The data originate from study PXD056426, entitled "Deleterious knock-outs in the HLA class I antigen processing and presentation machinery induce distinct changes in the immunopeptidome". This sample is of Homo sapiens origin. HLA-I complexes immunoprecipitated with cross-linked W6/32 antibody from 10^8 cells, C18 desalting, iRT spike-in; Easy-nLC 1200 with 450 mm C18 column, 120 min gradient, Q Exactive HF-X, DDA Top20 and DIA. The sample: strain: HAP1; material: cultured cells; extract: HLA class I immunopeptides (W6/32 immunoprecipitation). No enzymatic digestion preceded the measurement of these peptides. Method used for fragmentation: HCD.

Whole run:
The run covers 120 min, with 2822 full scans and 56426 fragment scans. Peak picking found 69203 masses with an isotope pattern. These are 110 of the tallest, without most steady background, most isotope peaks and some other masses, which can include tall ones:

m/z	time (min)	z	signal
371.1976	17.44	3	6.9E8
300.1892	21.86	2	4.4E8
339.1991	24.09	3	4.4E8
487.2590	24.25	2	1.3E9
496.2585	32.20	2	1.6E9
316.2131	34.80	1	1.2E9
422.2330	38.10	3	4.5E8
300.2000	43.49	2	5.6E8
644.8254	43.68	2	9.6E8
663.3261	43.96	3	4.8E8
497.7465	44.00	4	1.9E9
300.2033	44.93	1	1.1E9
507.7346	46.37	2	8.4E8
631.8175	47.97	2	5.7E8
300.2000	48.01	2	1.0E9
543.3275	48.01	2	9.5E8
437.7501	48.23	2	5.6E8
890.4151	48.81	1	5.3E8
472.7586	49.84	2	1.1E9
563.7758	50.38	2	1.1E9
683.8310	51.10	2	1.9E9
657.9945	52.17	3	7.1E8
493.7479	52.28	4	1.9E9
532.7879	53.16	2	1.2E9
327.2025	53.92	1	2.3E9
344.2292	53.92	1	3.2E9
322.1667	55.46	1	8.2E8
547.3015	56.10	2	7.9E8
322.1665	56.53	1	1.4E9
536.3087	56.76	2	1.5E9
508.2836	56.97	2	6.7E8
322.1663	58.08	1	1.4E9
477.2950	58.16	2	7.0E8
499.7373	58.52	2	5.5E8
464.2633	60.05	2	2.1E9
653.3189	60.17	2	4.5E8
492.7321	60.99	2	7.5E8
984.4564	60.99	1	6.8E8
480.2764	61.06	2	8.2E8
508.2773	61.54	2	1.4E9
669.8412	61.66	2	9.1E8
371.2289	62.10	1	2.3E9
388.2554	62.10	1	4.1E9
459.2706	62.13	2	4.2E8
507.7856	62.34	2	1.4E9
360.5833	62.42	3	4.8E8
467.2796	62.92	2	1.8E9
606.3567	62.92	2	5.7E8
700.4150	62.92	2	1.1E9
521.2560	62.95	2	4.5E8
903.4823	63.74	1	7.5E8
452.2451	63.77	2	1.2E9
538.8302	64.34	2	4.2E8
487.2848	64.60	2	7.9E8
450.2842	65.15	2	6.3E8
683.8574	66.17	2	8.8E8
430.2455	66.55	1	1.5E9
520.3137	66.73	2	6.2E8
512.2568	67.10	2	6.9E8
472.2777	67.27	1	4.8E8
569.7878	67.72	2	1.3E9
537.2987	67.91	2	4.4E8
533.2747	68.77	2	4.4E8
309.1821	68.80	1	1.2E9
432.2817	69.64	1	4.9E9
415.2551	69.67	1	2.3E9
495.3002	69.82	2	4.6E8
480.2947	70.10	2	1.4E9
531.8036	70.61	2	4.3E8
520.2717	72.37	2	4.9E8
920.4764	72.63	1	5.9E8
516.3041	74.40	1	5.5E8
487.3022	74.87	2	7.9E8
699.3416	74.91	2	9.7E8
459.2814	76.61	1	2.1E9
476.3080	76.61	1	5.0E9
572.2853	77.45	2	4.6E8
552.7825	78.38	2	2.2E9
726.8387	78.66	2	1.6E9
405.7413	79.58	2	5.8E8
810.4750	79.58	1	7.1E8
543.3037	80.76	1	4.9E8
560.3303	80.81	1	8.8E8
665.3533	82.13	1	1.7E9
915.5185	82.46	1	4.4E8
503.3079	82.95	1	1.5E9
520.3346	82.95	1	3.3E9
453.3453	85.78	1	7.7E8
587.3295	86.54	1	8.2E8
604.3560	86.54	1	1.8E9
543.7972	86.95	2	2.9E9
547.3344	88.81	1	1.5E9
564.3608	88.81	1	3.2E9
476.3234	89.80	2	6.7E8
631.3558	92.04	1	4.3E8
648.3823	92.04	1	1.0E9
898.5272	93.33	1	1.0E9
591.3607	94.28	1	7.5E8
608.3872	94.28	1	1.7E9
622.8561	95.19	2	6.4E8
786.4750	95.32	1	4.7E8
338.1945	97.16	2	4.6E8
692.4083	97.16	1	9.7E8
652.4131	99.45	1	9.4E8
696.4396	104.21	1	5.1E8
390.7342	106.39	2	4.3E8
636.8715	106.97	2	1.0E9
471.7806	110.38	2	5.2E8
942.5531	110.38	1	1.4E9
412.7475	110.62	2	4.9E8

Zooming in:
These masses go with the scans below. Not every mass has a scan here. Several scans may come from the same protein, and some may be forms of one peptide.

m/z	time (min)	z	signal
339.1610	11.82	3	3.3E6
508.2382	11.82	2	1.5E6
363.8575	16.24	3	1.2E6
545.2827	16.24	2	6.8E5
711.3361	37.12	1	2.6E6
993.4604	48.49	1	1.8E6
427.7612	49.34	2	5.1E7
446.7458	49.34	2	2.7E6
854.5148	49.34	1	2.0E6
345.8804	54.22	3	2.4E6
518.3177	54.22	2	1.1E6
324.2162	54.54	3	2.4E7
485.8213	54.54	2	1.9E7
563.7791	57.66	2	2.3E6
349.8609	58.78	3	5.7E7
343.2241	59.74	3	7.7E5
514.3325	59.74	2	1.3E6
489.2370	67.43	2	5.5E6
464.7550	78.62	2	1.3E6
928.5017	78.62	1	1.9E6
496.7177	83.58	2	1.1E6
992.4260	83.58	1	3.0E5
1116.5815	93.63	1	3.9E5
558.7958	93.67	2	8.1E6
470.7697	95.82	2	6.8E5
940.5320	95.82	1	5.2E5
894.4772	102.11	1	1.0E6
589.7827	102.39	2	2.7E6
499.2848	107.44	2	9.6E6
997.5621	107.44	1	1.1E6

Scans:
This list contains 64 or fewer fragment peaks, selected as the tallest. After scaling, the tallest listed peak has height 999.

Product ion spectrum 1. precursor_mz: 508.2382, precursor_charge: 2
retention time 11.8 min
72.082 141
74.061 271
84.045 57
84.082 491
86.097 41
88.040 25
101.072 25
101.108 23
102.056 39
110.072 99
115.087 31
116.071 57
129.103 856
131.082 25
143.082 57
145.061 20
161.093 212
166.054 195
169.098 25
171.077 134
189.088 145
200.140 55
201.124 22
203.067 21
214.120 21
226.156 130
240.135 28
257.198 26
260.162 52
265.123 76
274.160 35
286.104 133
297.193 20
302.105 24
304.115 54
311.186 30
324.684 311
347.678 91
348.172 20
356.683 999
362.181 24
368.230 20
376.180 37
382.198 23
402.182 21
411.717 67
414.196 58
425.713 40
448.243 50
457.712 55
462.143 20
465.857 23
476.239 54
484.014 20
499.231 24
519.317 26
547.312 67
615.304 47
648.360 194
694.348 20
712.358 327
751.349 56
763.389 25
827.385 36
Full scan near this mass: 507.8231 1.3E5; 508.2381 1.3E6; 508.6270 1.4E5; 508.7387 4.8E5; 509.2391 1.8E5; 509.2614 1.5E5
Marked peaks: 166.054 y(1) | 265.123 y(2) | 402.182 y(3) | 615.304 y(5) | 712.358 y(6) | 356.683 y(6)^2 | 827.385 y(7) | 414.196 y(7)^2 | 457.712 y(8)^2 | 189.088 b(2) | 304.115 b(3) | 751.349 b(7) | 376.180 b(7)^2 | 425.713 b(8)^2 | 102.056 y(1)-64 | 201.124 y(2)-64 | 648.360 y(6)-64 | 324.684 y(6)-64^2 | 348.172 y(6)-17^2 | 763.389 y(7)-64 | 382.198 y(7)-64^2 | 171.077 b(2)-18 | 286.104 b(3)-18 | 74.061 a(1) | 161.093 a(2) | 476.239 p-64^2 | 499.231 p-18^2 | 203.067 int SD | 311.186 int PGR | 448.243 int PGRH | 547.312 int PGRHV | 72.082 immonium V | 88.040 immonium D | 110.072 immonium H
Peptide call: TSDPGRHVM[Oxidation]
Probability: 99%
Other possibilities: none in contention
Source protein: Regulator of microtubule dynamics protein 3 (RMDN3, Q96TC7)

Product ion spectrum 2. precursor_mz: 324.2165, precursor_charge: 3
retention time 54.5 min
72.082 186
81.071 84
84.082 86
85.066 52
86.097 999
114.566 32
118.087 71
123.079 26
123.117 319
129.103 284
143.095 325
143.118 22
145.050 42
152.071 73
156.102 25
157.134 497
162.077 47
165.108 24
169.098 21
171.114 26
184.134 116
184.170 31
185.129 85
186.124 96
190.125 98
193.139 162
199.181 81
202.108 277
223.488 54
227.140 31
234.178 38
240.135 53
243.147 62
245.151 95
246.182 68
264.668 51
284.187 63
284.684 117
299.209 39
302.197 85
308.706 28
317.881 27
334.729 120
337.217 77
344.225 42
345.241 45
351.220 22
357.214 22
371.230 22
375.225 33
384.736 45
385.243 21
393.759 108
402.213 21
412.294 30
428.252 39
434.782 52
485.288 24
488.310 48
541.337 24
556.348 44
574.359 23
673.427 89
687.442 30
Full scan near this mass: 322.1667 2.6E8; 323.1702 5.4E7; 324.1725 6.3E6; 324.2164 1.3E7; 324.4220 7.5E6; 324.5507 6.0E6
Marked peaks: 118.087 y(1) | 246.182 y(2) | 375.225 y(3) | 488.310 y(4) | 308.706 y(5)^2 | 673.427 y(6) | 337.217 y(6)^2 | 393.759 y(7)^2 | 185.129 b(2) | 357.214 y(3)-18 | 385.243 y(7)-17^2 | 157.134 a(2) | 299.209 int LGK | 371.230 int KIE | 412.294 int LLGK | 428.252 int GKIE | 72.082 immonium V | 84.082 immonium K-17 | 86.097 immonium L/I
Peptide call: ALLGKIEKV
Probability: 99%
Other possibilities: none in contention
Source protein: Polypeptide N-acetylgalactosaminyltransferase 2 (GALNT2, Q10471)

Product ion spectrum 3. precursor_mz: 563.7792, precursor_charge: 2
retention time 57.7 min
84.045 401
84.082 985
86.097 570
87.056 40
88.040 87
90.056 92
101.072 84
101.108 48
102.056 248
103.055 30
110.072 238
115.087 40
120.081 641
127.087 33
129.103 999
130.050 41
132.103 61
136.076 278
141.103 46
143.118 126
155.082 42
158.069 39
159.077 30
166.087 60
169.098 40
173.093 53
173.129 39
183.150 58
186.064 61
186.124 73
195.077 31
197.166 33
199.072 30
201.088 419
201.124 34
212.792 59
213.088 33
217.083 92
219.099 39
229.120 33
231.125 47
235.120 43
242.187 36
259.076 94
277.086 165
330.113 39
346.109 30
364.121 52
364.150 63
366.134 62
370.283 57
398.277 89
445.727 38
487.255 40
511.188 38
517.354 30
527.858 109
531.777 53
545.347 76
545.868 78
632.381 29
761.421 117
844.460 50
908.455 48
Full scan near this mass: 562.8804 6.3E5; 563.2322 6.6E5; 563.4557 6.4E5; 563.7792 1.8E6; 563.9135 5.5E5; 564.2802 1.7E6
Marked peaks: 90.056 y(1) | 219.099 y(2) | 366.134 y(3) | 242.187 b(2) | 398.277 b(4) | 545.347 b(5) | 632.381 b(6) | 761.421 b(7) | 908.455 b(8) | 201.088 y(2)-18 | 844.460 b(8)-64 | 445.727 b(8)-18^2 | 101.108 a(1) | 370.283 a(4) | 517.354 a(5) | 531.777 p-64^2 | 346.109 int SEM[Oxidation]-18 | 364.121 int SEM[Oxidation] | 364.150 int FSE | 511.188 int FSEM[Oxidation] | 84.045 immonium E-18 | 84.082 immonium K-17 | 86.097 immonium L/I | 102.056 immonium E | 120.081 immonium F
Peptide call: KLGVFSEM[Oxidation]EA
Probability: 99%
Other possibilities: none in contention
Source protein: Acidic fibroblast growth factor intracellular-binding protein (FIBP, O43427)

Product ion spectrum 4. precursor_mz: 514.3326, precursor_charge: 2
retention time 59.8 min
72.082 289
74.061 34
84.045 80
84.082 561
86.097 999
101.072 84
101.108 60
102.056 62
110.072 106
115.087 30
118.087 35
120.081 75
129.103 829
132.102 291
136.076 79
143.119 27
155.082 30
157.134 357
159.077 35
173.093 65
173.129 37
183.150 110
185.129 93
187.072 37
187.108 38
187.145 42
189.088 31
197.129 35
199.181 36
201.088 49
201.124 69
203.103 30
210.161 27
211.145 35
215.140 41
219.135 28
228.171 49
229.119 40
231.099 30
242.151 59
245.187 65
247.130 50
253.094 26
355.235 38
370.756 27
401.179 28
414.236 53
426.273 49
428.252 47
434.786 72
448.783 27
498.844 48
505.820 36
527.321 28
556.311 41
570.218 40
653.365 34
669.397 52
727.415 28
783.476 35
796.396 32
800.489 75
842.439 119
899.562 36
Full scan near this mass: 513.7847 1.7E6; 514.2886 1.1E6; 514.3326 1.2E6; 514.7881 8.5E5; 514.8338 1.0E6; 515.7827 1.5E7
Marked peaks: 132.102 y(1) | 245.187 y(2) | 800.489 y(7) | 899.562 y(8) | 228.171 b(2) | 414.236 b(4) | 783.476 b(7) | 448.783 b(8)^2 | 355.235 y(3)-18 | 210.161 b(2)-18 | 211.145 b(2)-17 | 101.108 a(1) | 505.820 p-17^2 | 428.252 int ADKI | 72.082 immonium V | 84.045 immonium Q-17 | 84.082 immonium K-17 | 86.097 immonium L/I | 101.072 immonium Q
Peptide call: KVADKIQLI
Probability: 99%
Other possibilities: none in contention
Source protein: Phosphoglycerate kinase 1 (PGK1, P00558) (or a close relative)

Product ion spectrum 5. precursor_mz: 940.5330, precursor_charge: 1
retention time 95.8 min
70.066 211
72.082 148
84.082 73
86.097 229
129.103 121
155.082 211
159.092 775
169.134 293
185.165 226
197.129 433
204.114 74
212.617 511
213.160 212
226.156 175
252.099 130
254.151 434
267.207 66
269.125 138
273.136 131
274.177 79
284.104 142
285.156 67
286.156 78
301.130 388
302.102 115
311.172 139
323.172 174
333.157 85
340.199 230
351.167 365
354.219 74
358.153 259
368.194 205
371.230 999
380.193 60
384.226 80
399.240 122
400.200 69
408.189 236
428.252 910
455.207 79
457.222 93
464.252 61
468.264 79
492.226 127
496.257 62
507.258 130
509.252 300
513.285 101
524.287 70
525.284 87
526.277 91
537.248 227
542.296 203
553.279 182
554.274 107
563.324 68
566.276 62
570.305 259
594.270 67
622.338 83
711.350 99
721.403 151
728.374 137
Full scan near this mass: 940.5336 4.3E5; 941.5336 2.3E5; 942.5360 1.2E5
Marked peaks: 274.177 y(3) | 371.230 y(4) | 428.252 y(5) | 542.296 y(6) | 728.374 y(7) | 213.160 b(2) | 399.240 b(3) | 513.285 b(4) | 570.305 b(5) | 711.350 y(7)-17 | 496.257 b(4)-17 | 553.279 b(5)-17 | 185.165 a(2) | 254.151 int GPV | 269.125 int NGP | 311.172 int GPVG | 358.153 int WNG | 368.194 int NGPV | 400.200 int VWN | 455.207 int WNGP | 457.222 int VWNG | 70.066 immonium P | 72.082 immonium V | 86.097 immonium L/I | 159.092 immonium W
Peptide call: IVWNGPVGV
Probability: 99%
Other possibilities: none in contention
Source protein: Phosphoglycerate kinase 1 (PGK1, P00558)

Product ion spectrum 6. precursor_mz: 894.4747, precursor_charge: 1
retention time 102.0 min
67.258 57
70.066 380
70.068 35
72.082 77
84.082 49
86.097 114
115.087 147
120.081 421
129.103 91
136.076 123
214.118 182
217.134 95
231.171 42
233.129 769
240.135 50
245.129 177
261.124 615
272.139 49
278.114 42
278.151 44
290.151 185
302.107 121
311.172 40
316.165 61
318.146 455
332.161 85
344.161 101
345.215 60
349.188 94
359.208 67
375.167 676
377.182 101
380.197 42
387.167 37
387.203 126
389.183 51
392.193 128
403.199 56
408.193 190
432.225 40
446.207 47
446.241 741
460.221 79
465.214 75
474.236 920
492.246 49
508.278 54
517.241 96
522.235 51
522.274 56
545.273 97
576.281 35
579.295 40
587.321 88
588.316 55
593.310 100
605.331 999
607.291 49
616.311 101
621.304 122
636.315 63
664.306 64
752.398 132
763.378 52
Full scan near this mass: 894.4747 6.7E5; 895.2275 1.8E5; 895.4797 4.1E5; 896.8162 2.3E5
Marked peaks: 231.171 y(2) | 345.215 y(4) | 508.278 y(5) | 605.331 y(6) | 752.398 y(7) | 290.151 b(3) | 387.203 b(4) | 607.291 b(6) | 664.306 b(7) | 763.378 b(8) | 115.087 a(2) | 359.208 a(4) | 579.295 a(6) | 636.315 a(7) | 214.118 int GGV | 278.114 int YGG | 316.165 int AFP | 318.146 int PYG | 375.167 int PYGG | 377.182 int YGGV | 408.193 int FPY | 465.214 int FPYG | 474.236 int PYGGV | 70.066 immonium P | 72.082 immonium V | 86.097 immonium L/I | 120.081 immonium F | 136.076 immonium Y
Peptide call: AAFPYGGVL
Probability: 99%
Other possibilities: none in contention
Source protein: E3 ubiquitin-protein ligase RFWD3 (RFWD3, Q6PCD5)

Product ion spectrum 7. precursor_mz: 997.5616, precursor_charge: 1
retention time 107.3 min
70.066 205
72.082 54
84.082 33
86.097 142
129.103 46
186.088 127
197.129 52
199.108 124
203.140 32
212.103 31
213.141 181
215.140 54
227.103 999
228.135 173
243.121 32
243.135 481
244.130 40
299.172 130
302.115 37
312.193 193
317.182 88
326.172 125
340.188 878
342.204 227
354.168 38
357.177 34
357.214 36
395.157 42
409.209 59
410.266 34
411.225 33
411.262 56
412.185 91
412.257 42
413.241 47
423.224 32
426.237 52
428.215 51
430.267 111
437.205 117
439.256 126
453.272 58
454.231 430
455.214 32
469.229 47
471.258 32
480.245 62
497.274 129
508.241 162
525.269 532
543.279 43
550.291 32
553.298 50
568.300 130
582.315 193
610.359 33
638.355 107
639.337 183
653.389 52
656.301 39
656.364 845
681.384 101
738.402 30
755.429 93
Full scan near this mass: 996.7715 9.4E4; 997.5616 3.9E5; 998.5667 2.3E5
Marked peaks: 203.140 y(2) | 317.182 y(3) | 430.267 y(4) | 656.364 y(6) | 755.429 y(7) | 243.135 b(2) | 342.204 b(3) | 439.256 b(4) | 568.300 b(5) | 681.384 b(6) | 299.172 y(3)-18 | 412.257 y(4)-18 | 413.241 y(4)-17 | 638.355 y(6)-18 | 639.337 y(6)-17 | 738.402 y(7)-17 | 550.291 b(5)-18 | 215.140 a(2) | 411.262 a(4) | 653.389 a(6) | 326.172 int EVP | 340.188 int PEI | 357.177 int EIN | 428.215 int EINA | 454.231 int PEIN | 455.214 int EVPE | 525.269 int PEINA | 70.066 immonium P | 72.082 immonium V | 86.097 immonium L/I
Peptide call: LEVPEINAL
Probability: 99%
Other possibilities: none in contention
Source protein: THO complex subunit 6 (THOC6, Q86W42)

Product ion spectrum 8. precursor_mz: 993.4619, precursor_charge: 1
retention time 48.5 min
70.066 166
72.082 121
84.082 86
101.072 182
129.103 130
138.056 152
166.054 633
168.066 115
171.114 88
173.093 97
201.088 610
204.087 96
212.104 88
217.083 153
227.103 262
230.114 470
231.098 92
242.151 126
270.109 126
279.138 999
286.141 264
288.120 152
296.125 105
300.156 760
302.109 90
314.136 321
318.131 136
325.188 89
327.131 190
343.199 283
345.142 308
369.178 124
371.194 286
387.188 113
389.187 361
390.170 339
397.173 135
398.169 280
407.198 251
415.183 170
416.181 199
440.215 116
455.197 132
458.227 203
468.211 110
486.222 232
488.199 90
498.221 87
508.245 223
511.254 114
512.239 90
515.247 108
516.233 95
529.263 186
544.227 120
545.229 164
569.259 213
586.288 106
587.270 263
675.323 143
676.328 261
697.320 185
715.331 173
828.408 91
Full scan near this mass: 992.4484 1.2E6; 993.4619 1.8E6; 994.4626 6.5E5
Marked peaks: 166.054 y(1) | 279.138 y(2) | 407.198 y(3) | 508.245 y(4) | 201.088 b(2) | 300.156 b(3) | 371.194 b(4) | 486.222 b(5) | 587.270 b(6) | 715.331 b(7) | 828.408 b(8) | 389.187 y(3)-18 | 468.211 b(5)-18 | 569.259 b(6)-18 | 697.320 b(7)-18 | 173.093 a(2) | 343.199 a(4) | 458.227 a(5) | 270.109 int ADT-18 | 286.141 int VAD | 288.120 int ADT | 327.131 int DTQ-18 | 345.142 int DTQ | 387.188 int VADT | 415.183 int EVAD | 416.181 int ADTQ | 72.082 immonium V | 101.072 immonium Q
Peptide call: AEVADTQLM[Oxidation]
Probability: 95%
Other possibilities: none in contention
Source protein: DENN domain-containing protein 10 (DENND10, Q8TCE6)

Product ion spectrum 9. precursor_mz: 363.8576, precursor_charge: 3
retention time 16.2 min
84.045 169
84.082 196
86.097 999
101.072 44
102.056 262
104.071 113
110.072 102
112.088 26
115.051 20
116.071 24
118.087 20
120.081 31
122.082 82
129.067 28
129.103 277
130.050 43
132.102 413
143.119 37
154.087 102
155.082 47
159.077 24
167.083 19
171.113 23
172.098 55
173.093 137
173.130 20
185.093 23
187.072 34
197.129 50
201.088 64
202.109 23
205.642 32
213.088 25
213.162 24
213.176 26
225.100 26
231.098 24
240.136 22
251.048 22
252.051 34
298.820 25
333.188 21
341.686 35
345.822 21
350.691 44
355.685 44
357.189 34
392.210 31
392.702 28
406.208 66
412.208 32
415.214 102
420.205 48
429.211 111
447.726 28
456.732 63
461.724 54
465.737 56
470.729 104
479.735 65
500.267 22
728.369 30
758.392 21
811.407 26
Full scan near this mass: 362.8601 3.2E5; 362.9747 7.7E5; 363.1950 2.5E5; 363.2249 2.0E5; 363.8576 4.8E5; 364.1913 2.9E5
Marked peaks: 132.102 y(1) | 201.088 b(2) | 357.189 b(3) | 728.369 b(7) | 429.211 b(8)^2 | 479.735 b(9)^2 | 355.685 b(7)-18^2 | 420.205 b(8)-18^2 | 470.729 b(9)-18^2 | 173.093 a(2) | 115.051 int GG | 159.077 int GE-28 | 187.072 int GE | 213.088 int ET-18 | 231.098 int ET | 84.045 immonium E-18 | 84.082 immonium K-17 | 86.097 immonium L/I | 102.056 immonium E | 112.088 immonium R-17
Peptide call: AERKGGEETL
Probability: 99%
Other possibilities: none in contention
Source protein: Paralemmin-3 (PALM3, A6NDB9)

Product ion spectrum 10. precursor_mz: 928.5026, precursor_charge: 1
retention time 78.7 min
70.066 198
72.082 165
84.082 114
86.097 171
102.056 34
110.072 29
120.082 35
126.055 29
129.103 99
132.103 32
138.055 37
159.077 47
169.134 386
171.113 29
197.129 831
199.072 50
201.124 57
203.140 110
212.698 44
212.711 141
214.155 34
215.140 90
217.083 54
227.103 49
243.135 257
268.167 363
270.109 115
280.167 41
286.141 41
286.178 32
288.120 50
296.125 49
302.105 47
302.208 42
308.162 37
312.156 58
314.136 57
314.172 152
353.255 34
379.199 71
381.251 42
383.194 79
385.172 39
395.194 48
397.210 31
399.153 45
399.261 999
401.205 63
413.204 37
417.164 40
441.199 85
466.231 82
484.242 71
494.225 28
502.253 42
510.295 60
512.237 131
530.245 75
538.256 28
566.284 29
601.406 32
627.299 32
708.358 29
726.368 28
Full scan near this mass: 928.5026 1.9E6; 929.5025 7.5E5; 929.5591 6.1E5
Marked peaks: 132.103 y(1) | 203.140 y(2) | 302.208 y(3) | 399.261 y(4) | 243.135 b(2) | 314.172 b(3) | 401.205 b(4) | 530.245 b(5) | 627.299 b(6) | 726.368 b(7) | 381.251 y(4)-18 | 510.295 y(5)-18 | 383.194 b(4)-18 | 512.237 b(5)-18 | 708.358 b(7)-18 | 215.140 a(2) | 286.178 a(3) | 502.253 a(5) | 159.077 int AS | 169.134 int PV-28 | 171.113 int VA | 197.129 int PV | 199.072 int SE-18 | 217.083 int SE | 227.103 int EP | 268.167 int PVA | 270.109 int EAS-18 | 288.120 int EAS | 296.125 int SEP-18 | 314.136 int SEP | 385.172 int ASEP | 397.210 int EPVA | 413.204 int SEPV | 417.164 int EASE | 70.066 immonium P | 72.082 immonium V | 86.097 immonium L/I | 102.056 immonium E
Peptide call: LEASEPVAL
Probability: 99%
Other possibilities: none in contention
Source protein: Arrestin domain-containing protein 4 (ARRDC4, Q8NCT1)

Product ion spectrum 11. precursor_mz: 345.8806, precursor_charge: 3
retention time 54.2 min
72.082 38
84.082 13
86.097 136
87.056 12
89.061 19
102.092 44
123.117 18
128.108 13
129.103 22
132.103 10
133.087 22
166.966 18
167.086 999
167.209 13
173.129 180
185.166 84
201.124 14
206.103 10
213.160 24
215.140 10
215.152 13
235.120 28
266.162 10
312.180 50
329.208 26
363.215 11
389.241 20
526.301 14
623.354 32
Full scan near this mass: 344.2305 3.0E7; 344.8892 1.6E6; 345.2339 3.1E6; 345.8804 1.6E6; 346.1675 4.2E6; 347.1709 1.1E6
Marked peaks: 132.103 y(1) | 389.241 y(3) | 526.301 y(4) | 623.354 y(5) | 312.180 y(5)^2 | 201.124 b(2) | 173.129 a(2) | 363.215 int PHK | 72.082 immonium V | 84.082 immonium K-17 | 86.097 immonium L/I
Peptide call: SIVLPHKEL
Probability: 99%
Other possibilities: none in contention
Source protein: Mannose-1-phosphate guanylyltransferase regulatory subunit alpha (GMPPA, Q96IJ6)

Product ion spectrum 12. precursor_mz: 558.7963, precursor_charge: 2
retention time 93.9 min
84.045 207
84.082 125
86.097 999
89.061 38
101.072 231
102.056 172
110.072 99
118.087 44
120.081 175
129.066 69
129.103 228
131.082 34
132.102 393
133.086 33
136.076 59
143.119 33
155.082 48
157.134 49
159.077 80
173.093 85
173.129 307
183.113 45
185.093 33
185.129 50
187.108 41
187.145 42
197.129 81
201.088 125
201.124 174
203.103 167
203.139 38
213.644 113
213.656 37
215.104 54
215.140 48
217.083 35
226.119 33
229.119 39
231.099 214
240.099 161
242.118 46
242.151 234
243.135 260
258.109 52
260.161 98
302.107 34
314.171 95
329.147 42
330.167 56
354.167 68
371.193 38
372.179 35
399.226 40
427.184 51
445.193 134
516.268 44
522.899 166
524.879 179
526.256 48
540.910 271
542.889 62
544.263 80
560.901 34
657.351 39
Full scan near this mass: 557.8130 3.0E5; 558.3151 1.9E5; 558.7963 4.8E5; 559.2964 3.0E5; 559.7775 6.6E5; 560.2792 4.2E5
Marked peaks: 132.102 y(1) | 260.161 y(2) | 231.099 b(2) | 330.167 b(3) | 445.193 b(4) | 544.263 b(5) | 657.351 b(6) | 242.151 y(2)-18 | 243.135 y(2)-17 | 371.193 y(3)-18 | 372.179 y(3)-17 | 427.184 b(4)-18 | 526.256 b(5)-18 | 203.103 a(2) | 516.268 a(5) | 314.171 int VDV | 329.147 int AEQ | 399.226 int DVIA | 84.045 immonium E-18 | 86.097 immonium L/I | 101.072 immonium Q | 102.056 immonium E
Peptide call: TEVDVIAEQL
Probability: 99%
Other possibilities: none in contention
Source protein: DmX-like protein 2 (DMXL2, Q8TDJ6)

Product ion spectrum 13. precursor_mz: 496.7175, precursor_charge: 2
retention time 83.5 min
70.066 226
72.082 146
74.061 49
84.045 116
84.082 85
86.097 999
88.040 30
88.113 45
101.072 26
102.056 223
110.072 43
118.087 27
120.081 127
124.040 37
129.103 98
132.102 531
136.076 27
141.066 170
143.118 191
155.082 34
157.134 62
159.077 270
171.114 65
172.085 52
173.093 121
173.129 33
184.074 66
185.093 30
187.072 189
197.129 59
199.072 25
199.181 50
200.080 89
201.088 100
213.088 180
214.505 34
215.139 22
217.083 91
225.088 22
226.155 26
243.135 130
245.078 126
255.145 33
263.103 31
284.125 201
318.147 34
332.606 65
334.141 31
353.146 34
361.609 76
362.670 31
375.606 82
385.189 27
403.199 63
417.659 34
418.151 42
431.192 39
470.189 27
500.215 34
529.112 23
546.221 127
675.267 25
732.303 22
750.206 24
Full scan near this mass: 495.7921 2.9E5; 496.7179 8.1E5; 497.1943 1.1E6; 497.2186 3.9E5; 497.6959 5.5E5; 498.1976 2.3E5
Marked peaks: 132.102 y(1) | 187.072 b(2) | 284.125 b(3) | 470.189 b(5) | 243.135 y(2)-18 | 159.077 a(2) | 185.093 int PD-28 | 213.088 int PD | 217.083 int DE-28 | 245.078 int DE | 263.103 int FD | 334.141 int DAF | 431.192 int PDAF | 546.221 int PDAFD | 70.066 immonium P | 84.045 immonium E-18 | 86.097 immonium L/I | 88.040 immonium D | 102.056 immonium E | 120.081 immonium F
Peptide call: GEPDAFDEL
Probability: 90%
Other possibilities: none in contention
Source protein: Protein MCM10 homolog (MCM10, Q7L590)

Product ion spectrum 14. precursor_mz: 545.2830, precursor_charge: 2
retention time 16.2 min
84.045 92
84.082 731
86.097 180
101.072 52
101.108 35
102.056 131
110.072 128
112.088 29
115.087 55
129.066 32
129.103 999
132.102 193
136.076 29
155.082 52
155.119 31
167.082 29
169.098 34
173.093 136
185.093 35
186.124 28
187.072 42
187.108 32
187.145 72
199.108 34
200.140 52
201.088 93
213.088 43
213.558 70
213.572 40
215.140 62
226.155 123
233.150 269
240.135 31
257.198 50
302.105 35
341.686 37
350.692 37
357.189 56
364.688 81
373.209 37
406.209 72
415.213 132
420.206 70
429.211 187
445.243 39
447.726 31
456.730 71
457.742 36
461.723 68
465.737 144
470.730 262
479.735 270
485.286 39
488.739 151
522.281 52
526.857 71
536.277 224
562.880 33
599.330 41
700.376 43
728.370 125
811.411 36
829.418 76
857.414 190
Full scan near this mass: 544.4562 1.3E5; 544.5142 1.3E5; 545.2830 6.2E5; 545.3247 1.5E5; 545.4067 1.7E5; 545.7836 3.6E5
The same neutral mass as scan 9, in a different charge state and at about the same time. Recurring here: that scan's b(2), b(3), b(7), b(8)^2, b(9)^2 and y(1).
Marked peaks: 132.102 y(1) | 233.150 y(2) | 445.243 y(8)^2 | 201.088 b(2) | 357.189 b(3) | 485.286 b(4) | 599.330 b(6) | 728.370 b(7) | 364.688 b(7)^2 | 857.414 b(8) | 429.211 b(8)^2 | 479.735 b(9)^2 | 215.140 y(2)-18 | 420.206 b(8)-18^2 | 470.730 b(9)-18^2 | 173.093 a(2) | 700.376 a(7) | 829.418 a(8) | 536.277 p-18^2 | 84.045 immonium E-18 | 84.082 immonium K-17 | 86.097 immonium L/I | 101.108 immonium K | 102.056 immonium E | 112.088 immonium R-17
Peptide call: AERKGGEETL
Probability: 99%
Other possibilities: none in contention
Source protein: Paralemmin-3 (PALM3, A6NDB9)

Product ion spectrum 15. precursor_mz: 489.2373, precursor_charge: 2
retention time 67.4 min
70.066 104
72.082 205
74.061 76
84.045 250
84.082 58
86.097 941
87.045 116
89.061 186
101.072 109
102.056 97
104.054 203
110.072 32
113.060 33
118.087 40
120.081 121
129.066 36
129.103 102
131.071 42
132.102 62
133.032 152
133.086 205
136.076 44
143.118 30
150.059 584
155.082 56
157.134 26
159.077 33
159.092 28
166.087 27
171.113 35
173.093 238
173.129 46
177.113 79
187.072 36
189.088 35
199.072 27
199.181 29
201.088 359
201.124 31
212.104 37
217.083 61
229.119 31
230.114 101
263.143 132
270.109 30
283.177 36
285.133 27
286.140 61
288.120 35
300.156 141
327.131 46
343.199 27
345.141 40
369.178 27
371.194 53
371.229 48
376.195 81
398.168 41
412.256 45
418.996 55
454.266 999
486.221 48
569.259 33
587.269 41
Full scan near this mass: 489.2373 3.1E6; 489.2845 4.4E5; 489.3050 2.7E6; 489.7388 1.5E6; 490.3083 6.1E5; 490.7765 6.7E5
Relative to scan 8, the neutral mass is about 15.99 Da lighter. Shared peaks include scan 8's b(2), b(3), b(4), b(5) and b(6). Moved by the same mass: scan 8's y(1) to 150.059, y(2) to 263.143.
Marked peaks: 150.059 y(1) | 263.143 y(2) | 201.088 b(2) | 300.156 b(3) | 371.194 b(4) | 486.221 b(5) | 587.269 b(6) | 569.259 b(6)-18 | 173.093 a(2) | 343.199 a(4) | 143.118 int VA-28 | 159.077 int AD-28 | 171.113 int VA | 187.072 int AD | 189.088 int DT-28 | 199.072 int DT-18 | 201.124 int EV-28 | 212.104 int TQ-18 | 217.083 int DT | 229.119 int EV | 230.114 int TQ | 270.109 int ADT-18 | 286.140 int VAD | 288.120 int ADT | 327.131 int DTQ-18 | 345.141 int DTQ | 72.082 immonium V | 74.061 immonium T | 84.045 immonium E-18 | 86.097 immonium L/I | 101.072 immonium Q | 102.056 immonium E | 104.054 immonium M
Peptide call: AEVADTQLM
Probability: 95%
Other possibilities: none in contention
Source protein: DENN domain-containing protein 10 (DENND10, Q8TCE6)

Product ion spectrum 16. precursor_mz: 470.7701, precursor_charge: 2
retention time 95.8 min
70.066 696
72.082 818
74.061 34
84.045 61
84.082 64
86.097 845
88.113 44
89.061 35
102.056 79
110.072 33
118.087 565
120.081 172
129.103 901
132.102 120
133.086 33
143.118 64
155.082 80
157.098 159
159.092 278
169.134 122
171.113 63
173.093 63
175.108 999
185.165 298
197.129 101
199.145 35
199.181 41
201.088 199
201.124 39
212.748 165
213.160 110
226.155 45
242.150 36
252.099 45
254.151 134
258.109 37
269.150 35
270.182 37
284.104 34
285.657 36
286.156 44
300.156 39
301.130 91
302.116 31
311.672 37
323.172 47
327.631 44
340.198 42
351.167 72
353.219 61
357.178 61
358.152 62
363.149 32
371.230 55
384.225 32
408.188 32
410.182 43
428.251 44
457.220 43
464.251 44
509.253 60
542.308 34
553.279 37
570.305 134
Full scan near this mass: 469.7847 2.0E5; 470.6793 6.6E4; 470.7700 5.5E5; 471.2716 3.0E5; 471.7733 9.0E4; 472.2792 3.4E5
Same neutral mass as scan 5, at another charge and at about the same time. Shared peaks include that scan's b(2), b(5), y(4) and y(5).
Marked peaks: 118.087 y(1) | 175.108 y(2) | 371.230 y(4) | 428.251 y(5) | 213.160 b(2) | 570.305 b(5) | 157.098 y(2)-18 | 353.219 y(4)-18 | 553.279 b(5)-17 | 185.165 a(2) | 542.308 a(5) | 155.082 int GP | 169.134 int PV-28 | 197.129 int PV | 254.151 int GPV | 286.156 int VW | 301.130 int WN | 358.152 int WNG | 457.220 int VWNG | 70.066 immonium P | 72.082 immonium V | 86.097 immonium L/I | 159.092 immonium W
Peptide call: IVWNGPVGV
Probability: 98%
Other possibilities: none in contention
Source protein: Phosphoglycerate kinase 1 (PGK1, P00558)

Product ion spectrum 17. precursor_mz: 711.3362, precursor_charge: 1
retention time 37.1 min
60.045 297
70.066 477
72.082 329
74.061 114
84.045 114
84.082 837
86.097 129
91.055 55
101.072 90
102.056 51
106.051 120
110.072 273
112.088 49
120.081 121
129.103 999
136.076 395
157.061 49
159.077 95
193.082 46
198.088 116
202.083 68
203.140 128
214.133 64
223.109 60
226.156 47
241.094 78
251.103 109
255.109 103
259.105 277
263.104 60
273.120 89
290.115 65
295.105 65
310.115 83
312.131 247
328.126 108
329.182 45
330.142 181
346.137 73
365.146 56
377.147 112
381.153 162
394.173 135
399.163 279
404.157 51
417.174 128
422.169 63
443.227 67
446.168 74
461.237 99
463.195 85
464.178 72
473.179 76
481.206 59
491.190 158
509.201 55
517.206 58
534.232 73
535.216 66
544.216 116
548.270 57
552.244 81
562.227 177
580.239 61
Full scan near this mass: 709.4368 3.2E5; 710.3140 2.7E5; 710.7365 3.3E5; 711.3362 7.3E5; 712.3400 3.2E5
Marked peaks: 203.140 y(2) | 461.237 y(6) | 548.270 y(7) | 251.103 b(2) | 365.146 b(4) | 422.169 b(5) | 509.201 b(6) | 580.239 b(7) | 329.182 y(4)-18 | 443.227 y(6)-18 | 404.157 b(5)-18 | 491.190 b(6)-18 | 562.227 b(7)-18 | 223.109 a(2) | 394.173 a(5) | 481.206 a(6) | 552.244 a(7) | 60.045 immonium S | 86.097 immonium L/I | 136.076 immonium Y
Peptide call: YSGGGSAL
Probability: 99%
Other possibilities: none in contention
Source protein: Polypeptide N-acetylgalactosaminyltransferase 2 (GALNT2, Q10471)

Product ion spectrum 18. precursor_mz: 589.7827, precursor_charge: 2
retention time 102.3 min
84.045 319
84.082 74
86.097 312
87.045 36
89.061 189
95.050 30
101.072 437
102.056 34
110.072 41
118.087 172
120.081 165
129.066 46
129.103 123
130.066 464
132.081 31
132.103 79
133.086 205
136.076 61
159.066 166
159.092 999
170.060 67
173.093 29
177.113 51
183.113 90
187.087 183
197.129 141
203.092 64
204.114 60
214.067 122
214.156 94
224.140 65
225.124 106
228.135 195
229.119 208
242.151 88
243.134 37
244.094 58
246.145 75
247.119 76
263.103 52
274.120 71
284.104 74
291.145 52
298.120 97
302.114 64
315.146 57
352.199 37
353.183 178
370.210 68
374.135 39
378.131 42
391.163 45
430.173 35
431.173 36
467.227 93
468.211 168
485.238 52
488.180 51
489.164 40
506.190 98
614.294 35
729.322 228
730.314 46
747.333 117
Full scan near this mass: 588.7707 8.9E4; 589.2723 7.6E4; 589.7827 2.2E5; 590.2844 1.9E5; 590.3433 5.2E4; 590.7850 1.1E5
Marked peaks: 118.087 y(1) | 246.145 y(2) | 242.151 b(2) | 370.210 b(3) | 485.238 b(4) | 747.333 b(6) | 228.135 y(2)-18 | 229.119 y(2)-17 | 224.140 b(2)-18 | 225.124 b(2)-17 | 352.199 b(3)-18 | 353.183 b(3)-17 | 467.227 b(4)-18 | 468.211 b(4)-17 | 614.294 b(5)-18 | 729.322 b(6)-18 | 101.072 a(1) | 214.156 a(2) | 244.094 int QD | 263.103 int DF | 274.120 int DW-28 | 302.114 int DW | 315.146 int WQ | 378.131 int DFD | 391.163 int QDF | 430.173 int DWQ | 506.190 int QDFD | 84.045 immonium Q-17 | 86.097 immonium L/I | 120.081 immonium F | 159.092 immonium W
Peptide call: QLQDFDWQV
Probability: 99%
Other possibilities: none in contention
Source protein: COMM domain-containing protein 8 (COMMD8, Q9NX08)

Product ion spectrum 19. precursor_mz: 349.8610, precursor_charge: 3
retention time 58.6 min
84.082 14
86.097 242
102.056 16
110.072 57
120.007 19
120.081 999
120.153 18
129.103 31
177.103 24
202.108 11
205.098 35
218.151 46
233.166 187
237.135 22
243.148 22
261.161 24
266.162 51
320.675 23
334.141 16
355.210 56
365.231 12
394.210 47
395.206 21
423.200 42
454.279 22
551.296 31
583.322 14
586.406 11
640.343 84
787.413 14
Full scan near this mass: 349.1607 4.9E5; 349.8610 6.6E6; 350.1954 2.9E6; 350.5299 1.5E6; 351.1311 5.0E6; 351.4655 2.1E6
Marked peaks: 218.151 y(2) | 355.210 y(3) | 454.279 y(4) | 583.322 y(5) | 640.343 y(6) | 320.675 y(6)^2 | 787.413 y(7) | 394.210 y(7)^2 | 261.161 b(2) | 243.148 b(2)-18 | 233.166 a(2) | 177.103 int FG-28 | 205.098 int FG | 237.135 int VH | 266.162 int HK | 334.141 int FGE | 365.231 int VHK | 423.200 int GEVH | 84.082 immonium K-17 | 86.097 immonium L/I | 102.056 immonium E | 110.072 immonium H | 120.081 immonium F
Peptide call: FLFGEVHKA
Probability: 99%
Other possibilities: none in contention
Source protein: Protein MCM10 homolog (MCM10, Q7L590)

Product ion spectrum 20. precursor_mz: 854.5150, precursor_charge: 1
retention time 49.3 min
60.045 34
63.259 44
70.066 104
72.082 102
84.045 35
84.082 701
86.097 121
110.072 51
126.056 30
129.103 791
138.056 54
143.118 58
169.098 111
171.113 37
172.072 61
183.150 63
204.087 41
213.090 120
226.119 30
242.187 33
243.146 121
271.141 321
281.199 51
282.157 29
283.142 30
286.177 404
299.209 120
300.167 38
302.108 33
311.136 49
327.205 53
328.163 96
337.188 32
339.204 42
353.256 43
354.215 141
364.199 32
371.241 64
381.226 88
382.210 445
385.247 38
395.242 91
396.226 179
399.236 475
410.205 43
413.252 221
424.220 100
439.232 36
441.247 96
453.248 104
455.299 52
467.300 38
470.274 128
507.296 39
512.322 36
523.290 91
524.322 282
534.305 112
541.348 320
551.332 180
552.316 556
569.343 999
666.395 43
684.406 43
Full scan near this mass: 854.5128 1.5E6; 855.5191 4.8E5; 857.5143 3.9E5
Marked peaks: 286.177 y(3) | 385.247 y(4) | 684.406 y(7) | 171.113 b(2) | 299.209 b(3) | 413.252 b(4) | 470.274 b(5) | 569.343 b(6) | 666.395 b(7) | 395.242 b(4)-18 | 396.226 b(4)-17 | 453.248 b(5)-17 | 551.332 b(6)-18 | 552.316 b(6)-17 | 143.118 a(2) | 541.348 a(6) | 271.141 int NGV | 300.167 int KNG | 399.236 int KNGV | 70.066 immonium P | 72.082 immonium V | 84.082 immonium K-17 | 86.097 immonium L/I
Peptide call: GLKNGVPAV
Probability: 99%
Other possibilities: none in contention
Source protein: Coatomer subunit alpha (COPA, P53621)

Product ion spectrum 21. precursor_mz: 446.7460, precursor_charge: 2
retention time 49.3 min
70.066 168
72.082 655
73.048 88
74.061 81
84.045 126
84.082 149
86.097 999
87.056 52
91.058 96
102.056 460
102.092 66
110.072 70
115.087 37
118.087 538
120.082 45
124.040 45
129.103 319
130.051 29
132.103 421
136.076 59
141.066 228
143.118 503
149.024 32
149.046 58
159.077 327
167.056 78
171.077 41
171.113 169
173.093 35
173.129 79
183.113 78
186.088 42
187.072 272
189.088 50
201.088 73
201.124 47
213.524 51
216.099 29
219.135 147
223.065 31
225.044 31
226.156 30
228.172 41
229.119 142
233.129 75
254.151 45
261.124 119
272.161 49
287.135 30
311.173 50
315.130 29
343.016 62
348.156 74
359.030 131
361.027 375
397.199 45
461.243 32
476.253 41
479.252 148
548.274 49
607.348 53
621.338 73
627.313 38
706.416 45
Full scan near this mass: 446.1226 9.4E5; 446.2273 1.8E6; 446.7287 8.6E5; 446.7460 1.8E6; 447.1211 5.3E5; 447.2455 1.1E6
Marked peaks: 132.103 y(1) | 219.135 y(2) | 479.252 y(4) | 607.348 y(5) | 706.416 y(6) | 187.072 b(2) | 201.124 y(2)-18 | 461.243 y(4)-18 | 159.077 a(2) | 348.156 int PYS | 476.253 int KPYS | 70.066 immonium P | 72.082 immonium V | 84.045 immonium E-18 | 84.082 immonium K-17 | 86.097 immonium L/I | 102.056 immonium E | 136.076 immonium Y
Peptide call: GEVKPYSI
Probability: 99%
Other possibilities: none in contention
Source protein: COMM domain-containing protein 8 (COMMD8, Q9NX08)

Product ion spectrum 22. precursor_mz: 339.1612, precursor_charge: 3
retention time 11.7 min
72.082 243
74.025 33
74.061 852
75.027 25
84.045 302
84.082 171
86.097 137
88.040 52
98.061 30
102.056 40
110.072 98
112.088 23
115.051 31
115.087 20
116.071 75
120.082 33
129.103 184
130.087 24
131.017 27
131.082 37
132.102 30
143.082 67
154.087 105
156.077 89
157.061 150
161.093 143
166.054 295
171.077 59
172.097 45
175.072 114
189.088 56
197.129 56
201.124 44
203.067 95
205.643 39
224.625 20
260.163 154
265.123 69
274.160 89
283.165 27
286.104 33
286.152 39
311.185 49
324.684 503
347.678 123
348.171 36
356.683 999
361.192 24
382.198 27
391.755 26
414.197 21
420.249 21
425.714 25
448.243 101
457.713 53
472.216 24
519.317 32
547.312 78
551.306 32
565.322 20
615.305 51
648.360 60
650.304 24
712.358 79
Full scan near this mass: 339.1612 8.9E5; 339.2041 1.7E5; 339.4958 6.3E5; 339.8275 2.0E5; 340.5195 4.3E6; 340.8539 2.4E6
Same neutral mass as scan 1, in a different charge state and at about the same time. The peaks in common include that scan's b(8)^2, y(1), y(2), y(5), y(6), y(6)^2, y(7)^2 and y(8)^2.
Marked peaks: 166.054 y(1) | 265.123 y(2) | 615.305 y(5) | 712.358 y(6) | 356.683 y(6)^2 | 414.197 y(7)^2 | 457.713 y(8)^2 | 189.088 b(2) | 425.714 b(8)^2 | 102.056 y(1)-64 | 201.124 y(2)-64 | 551.306 y(5)-64 | 648.360 y(6)-64 | 324.684 y(6)-64^2 | 348.171 y(6)-17^2 | 382.198 y(7)-64^2 | 171.077 b(2)-18 | 286.104 b(3)-18 | 74.061 a(1) | 161.093 a(2) | 175.072 int SD-28 | 203.067 int SD | 311.185 int PGR | 448.243 int PGRH | 547.312 int PGRHV | 72.082 immonium V | 88.040 immonium D | 110.072 immonium H | 112.088 immonium R-17
Peptide call: TSDPGRHVM[Oxidation]
Probability: 99%
Other possibilities: none in contention
Source protein: Regulator of microtubule dynamics protein 3 (RMDN3, Q96TC7)

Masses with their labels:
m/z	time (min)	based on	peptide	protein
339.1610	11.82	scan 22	TSDPGRHVM[Oxidation]	RMDN3
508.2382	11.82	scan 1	TSDPGRHVM[Oxidation]	RMDN3
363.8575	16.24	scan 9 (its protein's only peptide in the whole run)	AERKGGEETL	PALM3 (rests on one peptide)
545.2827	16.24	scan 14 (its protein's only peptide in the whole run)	AERKGGEETL	PALM3 (rests on one peptide)
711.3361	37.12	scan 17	YSGGGSAL	GALNT2
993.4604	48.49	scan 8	AEVADTQLM[Oxidation]	DENND10
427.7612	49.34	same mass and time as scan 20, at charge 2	GLKNGVPAV	COPA
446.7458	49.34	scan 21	GEVKPYSI	COMMD8
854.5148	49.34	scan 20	GLKNGVPAV	COPA
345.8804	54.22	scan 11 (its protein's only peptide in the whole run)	SIVLPHKEL	GMPPA (rests on one peptide)
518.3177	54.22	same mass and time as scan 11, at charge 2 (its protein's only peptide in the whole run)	SIVLPHKEL	GMPPA (rests on one peptide)
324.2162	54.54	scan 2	ALLGKIEKV	GALNT2
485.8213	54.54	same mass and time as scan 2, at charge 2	ALLGKIEKV	GALNT2
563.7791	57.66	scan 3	KLGVFSEM[Oxidation]EA	FIBP
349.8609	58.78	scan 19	FLFGEVHKA	MCM10
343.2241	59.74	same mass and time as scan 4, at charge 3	KVADKIQLI	PGK1 (or a close relative)
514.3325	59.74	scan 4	KVADKIQLI	PGK1 (or a close relative)
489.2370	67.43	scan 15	AEVADTQLM	DENND10
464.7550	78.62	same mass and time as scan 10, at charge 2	LEASEPVAL	ARRDC4
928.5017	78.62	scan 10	LEASEPVAL	ARRDC4
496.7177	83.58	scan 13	GEPDAFDEL	MCM10
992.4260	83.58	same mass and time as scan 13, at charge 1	GEPDAFDEL	MCM10
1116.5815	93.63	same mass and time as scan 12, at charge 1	TEVDVIAEQL	DMXL2
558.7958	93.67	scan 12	TEVDVIAEQL	DMXL2
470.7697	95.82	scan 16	IVWNGPVGV	PGK1
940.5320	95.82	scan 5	IVWNGPVGV	PGK1
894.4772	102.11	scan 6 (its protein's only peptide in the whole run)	AAFPYGGVL	RFWD3 (rests on one peptide)
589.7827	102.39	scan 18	QLQDFDWQV	COMMD8
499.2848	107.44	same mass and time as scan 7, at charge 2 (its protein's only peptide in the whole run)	LEVPEINAL	THOC6 (rests on one peptide)
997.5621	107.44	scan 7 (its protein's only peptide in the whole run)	LEVPEINAL	THOC6 (rests on one peptide)

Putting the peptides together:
- Scans 2 and 17: 2 peptides of Polypeptide N-acetylgalactosaminyltransferase 2 (GALNT2, Q10471). These scans cover residues 24-31 and 185-193 of its 571 residues.
- Scans 4, 5 and 16: 2 peptides of Phosphoglycerate kinase 1 (PGK1, P00558). These scans cover residues 216-224 and 334-342 of its 417 residues. 1 of the peptides could also come from a close relative.
- Scans 13 and 19: 2 peptides of Protein MCM10 homolog (MCM10, Q7L590). These scans cover residues 37-45 and 333-341 of its 875 residues.
- Scans 18 and 21: 2 peptides of COMM domain-containing protein 8 (COMMD8, Q9NX08). These scans cover residues 116-124 and 151-158 of its 183 residues.